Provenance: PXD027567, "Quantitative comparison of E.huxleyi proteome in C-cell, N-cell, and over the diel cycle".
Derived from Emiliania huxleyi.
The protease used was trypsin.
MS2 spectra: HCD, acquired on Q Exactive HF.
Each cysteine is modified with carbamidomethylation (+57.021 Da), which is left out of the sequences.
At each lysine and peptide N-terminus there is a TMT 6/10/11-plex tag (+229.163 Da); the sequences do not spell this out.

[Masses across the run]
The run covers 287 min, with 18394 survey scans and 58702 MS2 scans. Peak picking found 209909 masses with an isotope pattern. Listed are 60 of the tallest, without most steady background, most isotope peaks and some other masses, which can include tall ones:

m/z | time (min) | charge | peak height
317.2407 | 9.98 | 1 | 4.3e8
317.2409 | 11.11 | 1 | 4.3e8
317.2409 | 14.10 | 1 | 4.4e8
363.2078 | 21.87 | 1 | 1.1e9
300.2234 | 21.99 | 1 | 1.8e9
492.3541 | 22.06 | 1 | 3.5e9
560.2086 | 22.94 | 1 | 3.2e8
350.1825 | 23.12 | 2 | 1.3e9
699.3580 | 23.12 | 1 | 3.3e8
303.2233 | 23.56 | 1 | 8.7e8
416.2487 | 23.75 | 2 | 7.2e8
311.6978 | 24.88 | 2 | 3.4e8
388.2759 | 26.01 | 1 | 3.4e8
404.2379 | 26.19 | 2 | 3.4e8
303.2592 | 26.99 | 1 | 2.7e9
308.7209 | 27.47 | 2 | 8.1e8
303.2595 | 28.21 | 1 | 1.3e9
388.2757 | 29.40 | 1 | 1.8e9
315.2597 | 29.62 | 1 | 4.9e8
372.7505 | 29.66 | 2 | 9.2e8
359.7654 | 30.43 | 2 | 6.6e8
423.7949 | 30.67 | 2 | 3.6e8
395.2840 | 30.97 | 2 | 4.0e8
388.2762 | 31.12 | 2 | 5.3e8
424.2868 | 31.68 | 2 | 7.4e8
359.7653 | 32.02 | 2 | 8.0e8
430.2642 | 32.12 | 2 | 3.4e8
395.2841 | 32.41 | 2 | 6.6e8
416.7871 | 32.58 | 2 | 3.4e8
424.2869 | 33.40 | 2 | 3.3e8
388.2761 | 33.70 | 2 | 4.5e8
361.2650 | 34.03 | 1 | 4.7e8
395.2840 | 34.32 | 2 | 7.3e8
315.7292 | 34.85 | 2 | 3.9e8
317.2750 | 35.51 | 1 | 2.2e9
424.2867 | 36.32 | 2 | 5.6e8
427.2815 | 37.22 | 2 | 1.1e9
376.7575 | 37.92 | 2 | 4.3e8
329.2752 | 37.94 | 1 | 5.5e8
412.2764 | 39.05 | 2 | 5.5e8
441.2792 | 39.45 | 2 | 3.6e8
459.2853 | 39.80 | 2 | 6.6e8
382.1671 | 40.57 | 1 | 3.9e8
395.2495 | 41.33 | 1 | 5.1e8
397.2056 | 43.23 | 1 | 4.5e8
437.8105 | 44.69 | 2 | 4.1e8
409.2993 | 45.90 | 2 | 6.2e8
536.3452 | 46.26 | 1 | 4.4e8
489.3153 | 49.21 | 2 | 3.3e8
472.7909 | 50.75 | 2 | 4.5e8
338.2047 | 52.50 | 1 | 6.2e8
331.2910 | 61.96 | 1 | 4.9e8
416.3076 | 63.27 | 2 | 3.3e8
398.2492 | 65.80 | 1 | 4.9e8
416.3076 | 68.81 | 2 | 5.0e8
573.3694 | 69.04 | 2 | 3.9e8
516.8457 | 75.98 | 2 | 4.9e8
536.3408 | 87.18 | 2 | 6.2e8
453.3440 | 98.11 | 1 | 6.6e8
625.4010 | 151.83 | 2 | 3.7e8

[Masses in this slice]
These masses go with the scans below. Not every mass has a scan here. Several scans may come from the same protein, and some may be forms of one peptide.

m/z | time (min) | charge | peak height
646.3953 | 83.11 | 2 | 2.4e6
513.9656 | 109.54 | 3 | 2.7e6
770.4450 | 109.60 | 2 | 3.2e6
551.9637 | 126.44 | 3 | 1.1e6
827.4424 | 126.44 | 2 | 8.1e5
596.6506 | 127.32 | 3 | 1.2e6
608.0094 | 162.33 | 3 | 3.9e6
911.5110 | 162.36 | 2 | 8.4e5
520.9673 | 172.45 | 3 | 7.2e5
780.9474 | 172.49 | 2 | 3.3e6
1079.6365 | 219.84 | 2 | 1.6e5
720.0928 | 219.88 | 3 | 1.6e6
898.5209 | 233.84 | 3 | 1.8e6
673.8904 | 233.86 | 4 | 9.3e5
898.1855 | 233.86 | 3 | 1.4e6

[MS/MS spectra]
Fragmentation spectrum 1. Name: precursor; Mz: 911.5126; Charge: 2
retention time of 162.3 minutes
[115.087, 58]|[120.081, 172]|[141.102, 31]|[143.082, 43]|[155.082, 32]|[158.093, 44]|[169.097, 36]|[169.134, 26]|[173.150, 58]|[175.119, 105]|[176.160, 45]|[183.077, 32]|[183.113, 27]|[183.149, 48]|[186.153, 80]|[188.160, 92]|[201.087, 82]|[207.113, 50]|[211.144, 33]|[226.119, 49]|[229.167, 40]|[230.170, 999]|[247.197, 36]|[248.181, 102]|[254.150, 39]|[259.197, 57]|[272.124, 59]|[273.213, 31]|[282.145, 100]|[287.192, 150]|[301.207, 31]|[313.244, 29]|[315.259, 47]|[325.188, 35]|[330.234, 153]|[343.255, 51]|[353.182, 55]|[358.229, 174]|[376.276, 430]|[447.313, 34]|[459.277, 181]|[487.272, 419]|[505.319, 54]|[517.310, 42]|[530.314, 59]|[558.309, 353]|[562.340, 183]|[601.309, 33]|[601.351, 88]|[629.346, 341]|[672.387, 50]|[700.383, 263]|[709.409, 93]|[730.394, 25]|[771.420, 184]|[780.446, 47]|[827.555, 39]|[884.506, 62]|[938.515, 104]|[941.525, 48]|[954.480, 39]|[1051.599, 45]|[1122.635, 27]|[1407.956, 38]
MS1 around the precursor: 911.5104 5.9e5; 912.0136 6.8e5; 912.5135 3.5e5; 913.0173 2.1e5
Assigned peaks: 376.276 = y1, 505.319 = y2, 562.340 = y3, 709.409 = y4, 780.446 = y5, 938.515 = y7, 1051.599 = y8, 1122.635 = y9, 287.192 = b1, 358.229 = b2, 487.272 = b3, 558.309 = b4, 629.346 = b5, 700.383 = b6, 771.420 = b7, 884.506 = b8, 941.525 = b9, 259.197 = a1, 330.234 = a2, 459.277 = a3, 530.314 = a4, 601.351 = a5, 672.387 = a6, 115.087 = int. AA-28, 143.082 = int. AA, 183.077 = int. AE-18, 201.087 = int. AE, 272.124 = int. AEA, 120.081 = Imm-F, 230.170 = whole tag
Candidate: GAEAAAALGTAFGEK
Estimated confidence: firm
Source protein: Uncharacterized protein (EMIHUDRAFT_457790, R1CMY0)

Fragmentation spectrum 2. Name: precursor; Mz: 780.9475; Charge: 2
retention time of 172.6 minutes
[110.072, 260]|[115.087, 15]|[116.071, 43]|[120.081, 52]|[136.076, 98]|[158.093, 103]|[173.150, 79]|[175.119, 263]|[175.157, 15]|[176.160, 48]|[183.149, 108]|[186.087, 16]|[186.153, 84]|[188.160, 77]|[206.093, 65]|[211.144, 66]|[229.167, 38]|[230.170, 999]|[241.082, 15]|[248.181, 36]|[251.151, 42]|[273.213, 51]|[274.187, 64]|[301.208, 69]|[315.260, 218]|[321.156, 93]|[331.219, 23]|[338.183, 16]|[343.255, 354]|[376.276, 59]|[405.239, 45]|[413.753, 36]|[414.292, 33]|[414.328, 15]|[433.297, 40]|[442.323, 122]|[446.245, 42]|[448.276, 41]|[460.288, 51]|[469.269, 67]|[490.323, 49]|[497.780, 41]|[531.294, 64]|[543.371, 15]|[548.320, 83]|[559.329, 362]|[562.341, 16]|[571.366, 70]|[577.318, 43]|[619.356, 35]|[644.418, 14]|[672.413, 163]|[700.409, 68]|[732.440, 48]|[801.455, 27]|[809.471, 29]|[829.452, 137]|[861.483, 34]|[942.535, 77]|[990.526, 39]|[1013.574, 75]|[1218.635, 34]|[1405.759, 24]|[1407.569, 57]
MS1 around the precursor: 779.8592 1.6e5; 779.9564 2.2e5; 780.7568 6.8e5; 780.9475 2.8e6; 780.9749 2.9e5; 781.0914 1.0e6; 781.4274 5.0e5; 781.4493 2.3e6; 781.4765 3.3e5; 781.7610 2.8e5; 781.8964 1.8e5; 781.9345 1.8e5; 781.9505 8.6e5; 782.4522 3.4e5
Assigned peaks: 175.119 = y1, 338.183 = y2, 548.320 = y4, 619.356 = y5, 732.440 = y6, 861.483 = y7, 990.526 = y8, 1218.635 = y10, 343.255 = b1, 442.323 = b2, 571.366 = b3, 700.409 = b4, 829.452 = b5, 942.535 = b6, 1013.574 = b7, 158.093 = y1-17, 321.156 = y2-17, 531.294 = y4-17, 315.260 = a1, 414.328 = a2, 543.371 = a3, 801.455 = a5, 136.076 = Imm-Y, 230.170 = whole tag
Candidate: LVEEELAPIYR
Estimated confidence: firm
Source protein: Uncharacterized protein (EMIHUDRAFT_457790, R1CMY0)
Apparently also in the isolation window: LTDLHQGIVWGTNTDLTAR, 3+, precursor 780.76. Ions: 460.288 = y4, 559.329 = b3, 672.413 = b4, 809.471 = b5

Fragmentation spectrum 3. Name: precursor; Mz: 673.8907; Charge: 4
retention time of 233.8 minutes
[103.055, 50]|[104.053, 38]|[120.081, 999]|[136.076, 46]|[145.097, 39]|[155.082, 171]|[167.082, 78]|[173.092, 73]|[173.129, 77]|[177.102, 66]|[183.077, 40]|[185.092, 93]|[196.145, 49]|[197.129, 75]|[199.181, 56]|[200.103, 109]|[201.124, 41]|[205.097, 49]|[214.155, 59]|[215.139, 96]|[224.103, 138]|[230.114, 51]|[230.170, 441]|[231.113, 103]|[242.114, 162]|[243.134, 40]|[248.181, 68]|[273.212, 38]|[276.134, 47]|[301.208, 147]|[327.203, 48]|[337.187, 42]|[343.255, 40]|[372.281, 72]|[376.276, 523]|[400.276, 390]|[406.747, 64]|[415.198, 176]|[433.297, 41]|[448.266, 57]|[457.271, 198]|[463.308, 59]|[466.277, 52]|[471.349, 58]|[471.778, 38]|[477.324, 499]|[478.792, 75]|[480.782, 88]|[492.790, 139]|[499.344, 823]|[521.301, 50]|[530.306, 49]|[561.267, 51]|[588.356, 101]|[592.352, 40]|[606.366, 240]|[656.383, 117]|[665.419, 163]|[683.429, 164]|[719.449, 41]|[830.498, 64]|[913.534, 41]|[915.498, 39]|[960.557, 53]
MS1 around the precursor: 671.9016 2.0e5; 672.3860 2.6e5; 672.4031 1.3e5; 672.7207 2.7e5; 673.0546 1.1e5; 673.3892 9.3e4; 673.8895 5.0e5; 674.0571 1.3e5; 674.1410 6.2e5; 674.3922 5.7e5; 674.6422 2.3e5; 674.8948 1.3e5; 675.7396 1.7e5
Assigned peaks: 376.276 = y1, 477.324 = y2, 606.366 = y3, 719.449 = y4, 960.557 = y7, 480.782 = y7^2, 301.208 = b1, 400.276 = b2, 499.344 = b3, 683.429 = b5, 830.498 = b6, 588.356 = y3-18, 471.778 = y7-18^2, 665.419 = b5-18, 913.534 = b7-18, 273.212 = a1, 372.281 = a2, 471.349 = a3, 145.097 = int. TA-28, 155.082 = int. PG, 167.082 = int. PS-18, 173.092 = int. TA, 173.129 = int. SL-28, 177.102 = int. GF-28, 185.092 = int. PS, 197.129 = int. VP, 200.103 = int. AQ, 201.124 = int. SL, 205.097 = int. GF, 215.139 = int. LT, 224.103 = int. PGS-18, 230.114 = int. TAG, 242.114 = int. PGS, 243.134 = int. LE, 276.134 = int. AGF, 561.267 = int. PSFTAG, 120.081 = Imm-F, 230.170 = whole tag
Candidate: AVVPSFTAGFAQILTPGSLETK
Estimated confidence: good
Source protein: Uncharacterized protein (EMIHUDRAFT_457790, R1CMY0)

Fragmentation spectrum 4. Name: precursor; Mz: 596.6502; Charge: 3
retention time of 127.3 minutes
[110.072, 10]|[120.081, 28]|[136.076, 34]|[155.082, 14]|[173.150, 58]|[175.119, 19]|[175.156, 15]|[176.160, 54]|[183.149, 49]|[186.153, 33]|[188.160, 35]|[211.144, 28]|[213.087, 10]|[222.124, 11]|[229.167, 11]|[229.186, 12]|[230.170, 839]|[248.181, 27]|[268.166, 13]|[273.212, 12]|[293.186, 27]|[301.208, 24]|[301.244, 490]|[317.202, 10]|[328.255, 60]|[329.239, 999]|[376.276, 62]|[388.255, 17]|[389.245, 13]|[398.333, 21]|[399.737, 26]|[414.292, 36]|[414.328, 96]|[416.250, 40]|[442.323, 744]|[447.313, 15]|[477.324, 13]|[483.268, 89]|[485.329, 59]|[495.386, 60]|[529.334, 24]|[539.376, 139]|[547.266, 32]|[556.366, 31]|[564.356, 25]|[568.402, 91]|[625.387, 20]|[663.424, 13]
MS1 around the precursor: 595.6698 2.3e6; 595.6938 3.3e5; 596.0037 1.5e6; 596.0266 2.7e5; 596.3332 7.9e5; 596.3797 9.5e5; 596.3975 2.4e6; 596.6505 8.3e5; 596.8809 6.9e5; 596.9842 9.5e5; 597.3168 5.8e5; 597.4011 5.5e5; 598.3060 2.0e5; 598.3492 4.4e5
Assigned peaks: 175.119 = y1, 547.266 = y5, 301.208 = b1, 414.292 = b2, 485.329 = b3, 556.366 = b4, 483.268 = y5-64, 273.212 = a1, 230.170 = whole tag
Candidate: ALAACTPLVDPGM(ox)AR
Estimated confidence: speculative
Source protein: Uncharacterized protein (EMIHUDRAFT_457790, R1CMY0), if the peptide is right

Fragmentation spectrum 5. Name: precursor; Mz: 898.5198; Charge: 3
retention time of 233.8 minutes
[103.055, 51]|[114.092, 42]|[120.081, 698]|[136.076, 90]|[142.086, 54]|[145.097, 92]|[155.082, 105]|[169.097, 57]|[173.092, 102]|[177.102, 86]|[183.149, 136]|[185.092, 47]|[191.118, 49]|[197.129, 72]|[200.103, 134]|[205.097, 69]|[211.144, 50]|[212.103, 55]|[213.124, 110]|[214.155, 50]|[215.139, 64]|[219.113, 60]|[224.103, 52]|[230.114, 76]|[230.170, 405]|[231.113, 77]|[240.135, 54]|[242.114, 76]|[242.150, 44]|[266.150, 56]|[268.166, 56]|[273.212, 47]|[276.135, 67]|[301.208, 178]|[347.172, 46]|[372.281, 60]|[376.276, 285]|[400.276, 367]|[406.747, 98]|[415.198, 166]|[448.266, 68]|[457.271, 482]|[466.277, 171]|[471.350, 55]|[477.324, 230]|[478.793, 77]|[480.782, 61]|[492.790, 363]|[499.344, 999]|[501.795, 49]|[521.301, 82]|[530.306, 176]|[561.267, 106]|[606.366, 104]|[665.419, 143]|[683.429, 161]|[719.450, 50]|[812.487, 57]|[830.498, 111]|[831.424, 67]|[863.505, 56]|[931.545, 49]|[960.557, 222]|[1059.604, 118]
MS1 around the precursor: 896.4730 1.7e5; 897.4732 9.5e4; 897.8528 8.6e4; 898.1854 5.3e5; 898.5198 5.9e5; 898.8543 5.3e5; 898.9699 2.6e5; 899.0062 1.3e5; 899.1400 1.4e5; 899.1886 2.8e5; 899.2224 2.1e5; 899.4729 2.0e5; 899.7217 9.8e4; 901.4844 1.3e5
Assigned peaks: 376.276 = y1, 477.324 = y2, 606.366 = y3, 719.450 = y4, 863.505 = y6, 960.557 = y7, 480.782 = y7^2, 301.208 = b1, 400.276 = b2, 499.344 = b3, 683.429 = b5, 830.498 = b6, 931.545 = b7, 1059.604 = b9, 665.419 = b5-18, 812.487 = b6-18, 273.212 = a1, 372.281 = a2, 471.350 = a3, 145.097 = int. TA-28, 155.082 = int. PG, 173.092 = int. TA, 177.102 = int. GF-28, 185.092 = int. PS, 191.118 = int. FA-28, 197.129 = int. VP, 200.103 = int. AQ, 205.097 = int. GF, 212.103 = int. TAG-18, 214.155 = int. QI-28, 215.139 = int. LT, 219.113 = int. FA, 224.103 = int. PGS-18, 230.114 = int. TAG, 242.114 = int. PGS, 242.150 = int. QI, 276.135 = int. AGF, 347.172 = int. FAQ, 561.267 = int. PSFTAG, 120.081 = Imm-F, 230.170 = whole tag
Candidate: AVVPSFTAGFAQILTPGSLETK via the M+1 peak
Estimated confidence: firm
Source protein: Uncharacterized protein (EMIHUDRAFT_457790, R1CMY0)

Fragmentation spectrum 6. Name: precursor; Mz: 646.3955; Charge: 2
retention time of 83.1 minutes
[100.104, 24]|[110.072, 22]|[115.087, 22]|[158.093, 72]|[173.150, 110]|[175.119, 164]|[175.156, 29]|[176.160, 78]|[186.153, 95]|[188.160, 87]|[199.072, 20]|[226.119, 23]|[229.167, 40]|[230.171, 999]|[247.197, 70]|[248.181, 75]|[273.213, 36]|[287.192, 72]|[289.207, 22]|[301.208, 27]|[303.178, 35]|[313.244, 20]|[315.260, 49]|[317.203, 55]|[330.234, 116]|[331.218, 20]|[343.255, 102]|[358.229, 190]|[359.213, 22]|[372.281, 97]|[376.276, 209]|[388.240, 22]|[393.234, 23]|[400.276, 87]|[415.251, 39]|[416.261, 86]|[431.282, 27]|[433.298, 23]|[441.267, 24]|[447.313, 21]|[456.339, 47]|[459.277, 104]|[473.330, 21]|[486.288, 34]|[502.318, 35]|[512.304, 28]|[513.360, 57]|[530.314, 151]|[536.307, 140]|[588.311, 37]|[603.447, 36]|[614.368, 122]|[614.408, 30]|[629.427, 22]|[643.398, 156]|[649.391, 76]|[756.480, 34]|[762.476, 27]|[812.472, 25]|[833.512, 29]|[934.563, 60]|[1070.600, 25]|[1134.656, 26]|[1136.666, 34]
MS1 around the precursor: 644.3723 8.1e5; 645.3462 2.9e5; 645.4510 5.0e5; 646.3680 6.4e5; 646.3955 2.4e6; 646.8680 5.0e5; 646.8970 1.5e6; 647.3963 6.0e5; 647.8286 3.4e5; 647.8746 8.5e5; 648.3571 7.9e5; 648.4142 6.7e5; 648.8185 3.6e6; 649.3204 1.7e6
Assigned peaks: 376.276 = y1, 536.307 = y2, 649.391 = y3, 762.476 = y4, 833.512 = y5, 934.563 = y6, 358.229 = b1, 459.277 = b2, 530.314 = b3, 643.398 = b4, 756.480 = b5, 441.267 = b2-18, 512.304 = b3-18, 330.234 = a1, 431.282 = a2, 502.318 = a3, 230.171 = whole tag
Candidate: QTALLCK
Estimated confidence: firm
Source protein: Uncharacterized protein (EMIHUDRAFT_457790, R1CMY0)

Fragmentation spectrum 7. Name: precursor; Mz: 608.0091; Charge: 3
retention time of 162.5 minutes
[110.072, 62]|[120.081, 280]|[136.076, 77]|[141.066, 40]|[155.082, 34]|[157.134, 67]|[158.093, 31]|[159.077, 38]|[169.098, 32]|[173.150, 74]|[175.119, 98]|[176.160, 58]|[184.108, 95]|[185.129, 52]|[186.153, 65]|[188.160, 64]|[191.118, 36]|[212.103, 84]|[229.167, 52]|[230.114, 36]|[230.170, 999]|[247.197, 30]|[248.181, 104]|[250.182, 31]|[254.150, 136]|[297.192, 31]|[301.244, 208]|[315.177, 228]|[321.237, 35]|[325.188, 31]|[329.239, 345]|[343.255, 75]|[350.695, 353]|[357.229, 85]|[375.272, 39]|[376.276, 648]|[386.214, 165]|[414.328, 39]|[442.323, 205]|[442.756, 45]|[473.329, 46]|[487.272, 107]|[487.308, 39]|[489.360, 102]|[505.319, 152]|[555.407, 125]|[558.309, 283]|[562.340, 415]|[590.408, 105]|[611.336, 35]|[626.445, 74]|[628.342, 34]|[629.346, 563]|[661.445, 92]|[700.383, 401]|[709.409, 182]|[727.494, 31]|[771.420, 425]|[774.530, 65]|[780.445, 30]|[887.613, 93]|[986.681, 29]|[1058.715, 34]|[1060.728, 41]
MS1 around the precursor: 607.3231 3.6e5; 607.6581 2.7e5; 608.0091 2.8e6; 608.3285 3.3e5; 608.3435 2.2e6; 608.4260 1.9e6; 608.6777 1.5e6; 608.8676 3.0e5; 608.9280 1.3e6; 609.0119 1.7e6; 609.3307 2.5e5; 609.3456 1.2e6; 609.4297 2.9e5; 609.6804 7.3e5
Same neutral mass as scan 1, in a different charge state and at about the same time. The peaks in common include that scan's b5, b6, b7, y1, y2, y3, y4 and y5.
Assigned peaks: 376.276 = y1, 505.319 = y2, 562.340 = y3, 709.409 = y4, 780.445 = y5, 487.272 = b3, 558.309 = b4, 629.346 = b5, 700.383 = b6, 771.420 = b7, 487.308 = y2-18, 611.336 = b5-18, 141.066 = int. GT-18, 157.134 = int. AL-28, 159.077 = int. GT, 185.129 = int. AL, 212.103 = int. GTA-18, 230.114 = int. GTA, 120.081 = Imm-F, 230.170 = whole tag
Candidate: GAEAAAALGTAFGEK
Estimated confidence: firm
Source protein: Uncharacterized protein (EMIHUDRAFT_457790, R1CMY0)

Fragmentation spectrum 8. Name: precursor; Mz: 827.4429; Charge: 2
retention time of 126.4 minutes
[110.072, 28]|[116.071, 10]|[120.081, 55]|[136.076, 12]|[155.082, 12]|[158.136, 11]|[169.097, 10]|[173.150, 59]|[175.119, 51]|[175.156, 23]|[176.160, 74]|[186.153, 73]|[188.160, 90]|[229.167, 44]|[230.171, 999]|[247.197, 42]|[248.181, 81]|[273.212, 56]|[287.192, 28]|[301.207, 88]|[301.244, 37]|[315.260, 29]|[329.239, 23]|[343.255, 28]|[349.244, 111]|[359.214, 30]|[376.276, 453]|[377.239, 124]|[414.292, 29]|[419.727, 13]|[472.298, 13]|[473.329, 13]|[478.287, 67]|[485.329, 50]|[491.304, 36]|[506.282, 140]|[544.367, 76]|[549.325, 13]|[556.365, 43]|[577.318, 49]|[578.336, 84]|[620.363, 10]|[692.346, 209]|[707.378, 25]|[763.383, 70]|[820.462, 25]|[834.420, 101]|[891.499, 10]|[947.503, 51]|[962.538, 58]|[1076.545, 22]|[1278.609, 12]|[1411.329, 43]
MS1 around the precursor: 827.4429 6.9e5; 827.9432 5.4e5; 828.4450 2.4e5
Assigned peaks: 376.276 = y1, 491.304 = y2, 578.336 = y3, 707.378 = y4, 820.462 = y5, 891.499 = y6, 962.538 = y7, 377.239 = b1, 506.282 = b2, 577.318 = b3, 692.346 = b4, 763.383 = b5, 834.420 = b6, 947.503 = b7, 1076.545 = b8, 1278.609 = b10, 349.244 = a1, 478.287 = a2, 549.325 = a3, 120.081 = Imm-F, 230.171 = whole tag
Candidate: FEADAALESDK
Estimated confidence: firm
Source protein: Uncharacterized protein (EMIHUDRAFT_457790, R1CMY0)

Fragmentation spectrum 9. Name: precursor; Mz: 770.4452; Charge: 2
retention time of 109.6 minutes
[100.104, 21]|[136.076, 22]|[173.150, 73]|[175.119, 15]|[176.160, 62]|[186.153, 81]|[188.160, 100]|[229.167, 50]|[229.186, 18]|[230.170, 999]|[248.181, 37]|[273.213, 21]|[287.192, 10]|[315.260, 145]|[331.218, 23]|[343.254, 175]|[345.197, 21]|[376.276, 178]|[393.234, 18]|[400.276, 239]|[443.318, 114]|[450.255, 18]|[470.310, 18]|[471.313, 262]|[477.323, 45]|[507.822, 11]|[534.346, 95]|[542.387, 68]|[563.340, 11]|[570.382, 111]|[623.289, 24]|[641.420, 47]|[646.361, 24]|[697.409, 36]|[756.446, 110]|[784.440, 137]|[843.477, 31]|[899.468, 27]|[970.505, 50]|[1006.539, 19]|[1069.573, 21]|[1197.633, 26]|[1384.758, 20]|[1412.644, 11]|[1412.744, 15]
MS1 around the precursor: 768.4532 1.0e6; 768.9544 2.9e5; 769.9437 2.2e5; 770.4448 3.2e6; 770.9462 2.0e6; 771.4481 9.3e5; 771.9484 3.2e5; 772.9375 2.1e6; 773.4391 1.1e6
Assigned peaks: 376.276 = y1, 477.323 = y2, 534.346 = y3, 697.409 = y4, 784.440 = y5, 899.468 = y6, 970.505 = y7, 1069.573 = y8, 1197.633 = y10, 343.254 = b1, 400.276 = b2, 471.313 = b3, 570.382 = b4, 641.420 = b5, 756.446 = b6, 843.477 = b7, 1006.539 = b8, 315.260 = a1, 443.318 = a3, 542.387 = a4, 136.076 = Imm-Y, 230.170 = whole tag
Candidate: LGAVADSYGTK
Estimated confidence: firm
Source protein: Uncharacterized protein (EMIHUDRAFT_457790, R1CMY0)

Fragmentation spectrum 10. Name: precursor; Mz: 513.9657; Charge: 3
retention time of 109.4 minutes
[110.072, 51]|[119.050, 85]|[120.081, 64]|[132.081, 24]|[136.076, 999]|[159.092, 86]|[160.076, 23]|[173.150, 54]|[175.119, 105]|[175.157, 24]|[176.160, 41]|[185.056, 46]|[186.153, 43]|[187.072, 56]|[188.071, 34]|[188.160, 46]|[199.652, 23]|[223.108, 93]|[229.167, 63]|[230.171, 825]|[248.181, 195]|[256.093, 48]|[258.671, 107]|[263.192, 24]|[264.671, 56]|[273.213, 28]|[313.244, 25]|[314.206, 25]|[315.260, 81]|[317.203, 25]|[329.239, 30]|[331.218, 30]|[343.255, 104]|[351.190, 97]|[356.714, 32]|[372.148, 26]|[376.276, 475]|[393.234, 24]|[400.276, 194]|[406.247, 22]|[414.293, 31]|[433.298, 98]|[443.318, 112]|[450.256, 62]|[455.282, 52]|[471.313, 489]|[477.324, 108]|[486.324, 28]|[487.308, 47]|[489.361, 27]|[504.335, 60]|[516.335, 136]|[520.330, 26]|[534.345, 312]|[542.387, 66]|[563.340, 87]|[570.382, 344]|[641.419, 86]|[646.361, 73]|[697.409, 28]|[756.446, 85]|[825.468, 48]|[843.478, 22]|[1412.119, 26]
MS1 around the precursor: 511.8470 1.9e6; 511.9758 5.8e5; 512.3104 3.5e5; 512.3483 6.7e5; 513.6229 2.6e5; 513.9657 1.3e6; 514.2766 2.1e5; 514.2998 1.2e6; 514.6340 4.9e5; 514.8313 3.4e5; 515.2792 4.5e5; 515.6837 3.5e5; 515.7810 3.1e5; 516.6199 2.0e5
Same neutral mass as scan 9, in a different charge state and at about the same time. The peaks in common include that scan's b4, b5, b6, b7, y1, y2, y3 and y4.
Assigned peaks: 376.276 = y1, 477.324 = y2, 534.345 = y3, 697.409 = y4, 343.255 = b1, 400.276 = b2, 471.313 = b3, 570.382 = b4, 641.419 = b5, 756.446 = b6, 843.478 = b7, 516.335 = y3-18, 258.671 = y3-18^2, 825.468 = b7-18, 315.260 = a1, 443.318 = a3, 542.387 = a4, 187.072 = int. AD, 136.076 = Imm-Y, 230.171 = whole tag
Candidate: LGAVADSYGTK
Estimated confidence: firm
Source protein: Uncharacterized protein (EMIHUDRAFT_457790, R1CMY0)

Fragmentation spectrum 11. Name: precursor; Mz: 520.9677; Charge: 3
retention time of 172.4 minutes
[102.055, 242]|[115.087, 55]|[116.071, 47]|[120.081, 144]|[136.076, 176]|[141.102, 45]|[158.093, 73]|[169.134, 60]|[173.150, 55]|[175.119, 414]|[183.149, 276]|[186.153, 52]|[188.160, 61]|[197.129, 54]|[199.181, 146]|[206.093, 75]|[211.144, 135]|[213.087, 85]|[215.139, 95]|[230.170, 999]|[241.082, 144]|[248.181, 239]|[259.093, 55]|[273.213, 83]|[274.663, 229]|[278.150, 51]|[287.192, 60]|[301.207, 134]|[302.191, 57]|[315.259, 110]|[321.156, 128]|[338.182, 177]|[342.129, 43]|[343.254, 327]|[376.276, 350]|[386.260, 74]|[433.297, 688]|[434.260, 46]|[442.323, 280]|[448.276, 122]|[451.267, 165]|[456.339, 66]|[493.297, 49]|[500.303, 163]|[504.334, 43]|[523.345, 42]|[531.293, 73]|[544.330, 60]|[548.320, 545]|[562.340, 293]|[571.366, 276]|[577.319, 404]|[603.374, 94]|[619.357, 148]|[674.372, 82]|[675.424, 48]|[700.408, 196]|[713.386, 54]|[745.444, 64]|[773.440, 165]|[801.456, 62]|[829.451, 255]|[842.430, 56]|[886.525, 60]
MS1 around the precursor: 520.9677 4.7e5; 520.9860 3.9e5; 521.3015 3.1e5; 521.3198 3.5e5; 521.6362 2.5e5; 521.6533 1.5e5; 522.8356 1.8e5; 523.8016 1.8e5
Same neutral mass as scan 2, in a different charge state and at about the same time. Recurring here: scan 2's b2, b3, b4, b5, y1, y2, y4 and y5.
Assigned peaks: 175.119 = y1, 338.182 = y2, 451.267 = y3, 548.320 = y4, 274.663 = y4^2, 619.357 = y5, 343.254 = b1, 442.323 = b2, 571.366 = b3, 700.408 = b4, 829.451 = b5, 158.093 = y1-17, 321.156 = y2-17, 531.293 = y4-17, 315.259 = a1, 801.456 = a5, 102.055 = Imm-E, 136.076 = Imm-Y, 230.170 = whole tag
Candidate: LVEEELAPIYR
Estimated confidence: firm
Source protein: Uncharacterized protein (EMIHUDRAFT_457790, R1CMY0)

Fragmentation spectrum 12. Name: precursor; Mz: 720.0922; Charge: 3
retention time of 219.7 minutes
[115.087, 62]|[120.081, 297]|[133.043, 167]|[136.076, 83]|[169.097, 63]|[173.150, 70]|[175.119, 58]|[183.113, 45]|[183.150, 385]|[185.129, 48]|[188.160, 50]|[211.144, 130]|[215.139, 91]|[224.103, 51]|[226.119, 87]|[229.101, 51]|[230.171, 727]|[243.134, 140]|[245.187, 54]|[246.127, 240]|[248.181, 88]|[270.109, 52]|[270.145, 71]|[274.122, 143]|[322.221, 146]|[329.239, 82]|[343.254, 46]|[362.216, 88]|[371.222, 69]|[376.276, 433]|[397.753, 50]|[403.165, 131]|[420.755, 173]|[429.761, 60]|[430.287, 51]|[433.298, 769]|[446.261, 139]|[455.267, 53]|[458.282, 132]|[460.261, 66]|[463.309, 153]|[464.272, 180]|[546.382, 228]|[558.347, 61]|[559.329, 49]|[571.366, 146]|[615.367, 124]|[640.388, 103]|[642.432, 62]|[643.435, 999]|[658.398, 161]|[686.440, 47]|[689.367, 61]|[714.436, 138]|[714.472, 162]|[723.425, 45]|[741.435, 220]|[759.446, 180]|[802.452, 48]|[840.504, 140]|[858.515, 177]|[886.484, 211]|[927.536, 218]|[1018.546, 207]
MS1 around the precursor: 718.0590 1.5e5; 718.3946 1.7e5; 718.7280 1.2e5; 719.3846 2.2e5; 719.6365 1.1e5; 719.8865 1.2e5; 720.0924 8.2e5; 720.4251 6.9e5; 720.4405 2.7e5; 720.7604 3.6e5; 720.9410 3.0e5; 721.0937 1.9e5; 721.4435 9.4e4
Assigned peaks: 376.276 = y1, 433.298 = y2, 546.382 = y3, 643.435 = y4, 322.221 = y4^2, 714.472 = y5, 329.239 = b1, 458.282 = b2, 571.366 = b3, 658.398 = b4, 759.446 = b5, 858.515 = b6, 1018.546 = b7, 640.388 = b4-18, 741.435 = b5-18, 840.504 = b6-18, 430.287 = a2, 169.097 = int. AP, 183.150 = int. PL-28, 185.129 = int. LA, 211.144 = int. PL, 215.139 = int. EL-28, 243.134 = int. EL, 246.127 = int. CI-28, 274.122 = int. CI, 403.165 = int. CIE, 133.043 = Imm-C(cam), 230.171 = whole tag
Candidate: VELSTVCIELAAPLGK
Estimated confidence: firm
Source protein: Uncharacterized protein (EMIHUDRAFT_457790, R1CMY0)

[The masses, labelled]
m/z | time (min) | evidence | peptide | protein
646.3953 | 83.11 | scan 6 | QTALLCK | Uncharacterized protein (R1CMY0)
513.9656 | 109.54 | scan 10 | LGAVADSYGTK | Uncharacterized protein (R1CMY0)
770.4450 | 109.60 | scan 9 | LGAVADSYGTK | Uncharacterized protein (R1CMY0)
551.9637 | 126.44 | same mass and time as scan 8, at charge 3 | FEADAALESDK | Uncharacterized protein (R1CMY0)
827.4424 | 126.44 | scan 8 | FEADAALESDK | Uncharacterized protein (R1CMY0)
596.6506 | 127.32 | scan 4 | ALAACTPLVDPGM(ox)AR (only a guess) | Uncharacterized protein (R1CMY0), if the peptide is right
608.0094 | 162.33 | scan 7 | GAEAAAALGTAFGEK | Uncharacterized protein (R1CMY0)
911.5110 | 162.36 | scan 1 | GAEAAAALGTAFGEK | Uncharacterized protein (R1CMY0)
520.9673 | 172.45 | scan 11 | LVEEELAPIYR | Uncharacterized protein (R1CMY0)
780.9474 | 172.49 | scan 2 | LVEEELAPIYR | Uncharacterized protein (R1CMY0)
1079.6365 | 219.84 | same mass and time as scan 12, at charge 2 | VELSTVCIELAAPLGK | Uncharacterized protein (R1CMY0)
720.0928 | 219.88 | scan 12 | VELSTVCIELAAPLGK | Uncharacterized protein (R1CMY0)
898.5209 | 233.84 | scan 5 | AVVPSFTAGFAQILTPGSLETK via the M+1 peak | Uncharacterized protein (R1CMY0)
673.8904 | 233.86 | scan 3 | AVVPSFTAGFAQILTPGSLETK | Uncharacterized protein (R1CMY0)
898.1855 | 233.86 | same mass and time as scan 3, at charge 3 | AVVPSFTAGFAQILTPGSLETK | Uncharacterized protein (R1CMY0)

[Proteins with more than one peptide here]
- Scans 1, 2, 3, 5, 6, 7, 8, 9, 10, 11 and 12: 7 peptides of Uncharacterized protein (EMIHUDRAFT_457790, R1CMY0). These scans cover residues 187-208, 225-231, 289-303, 322-337, 480-501 and 558-568 of its 573 residues. Scan 4 may belong here too.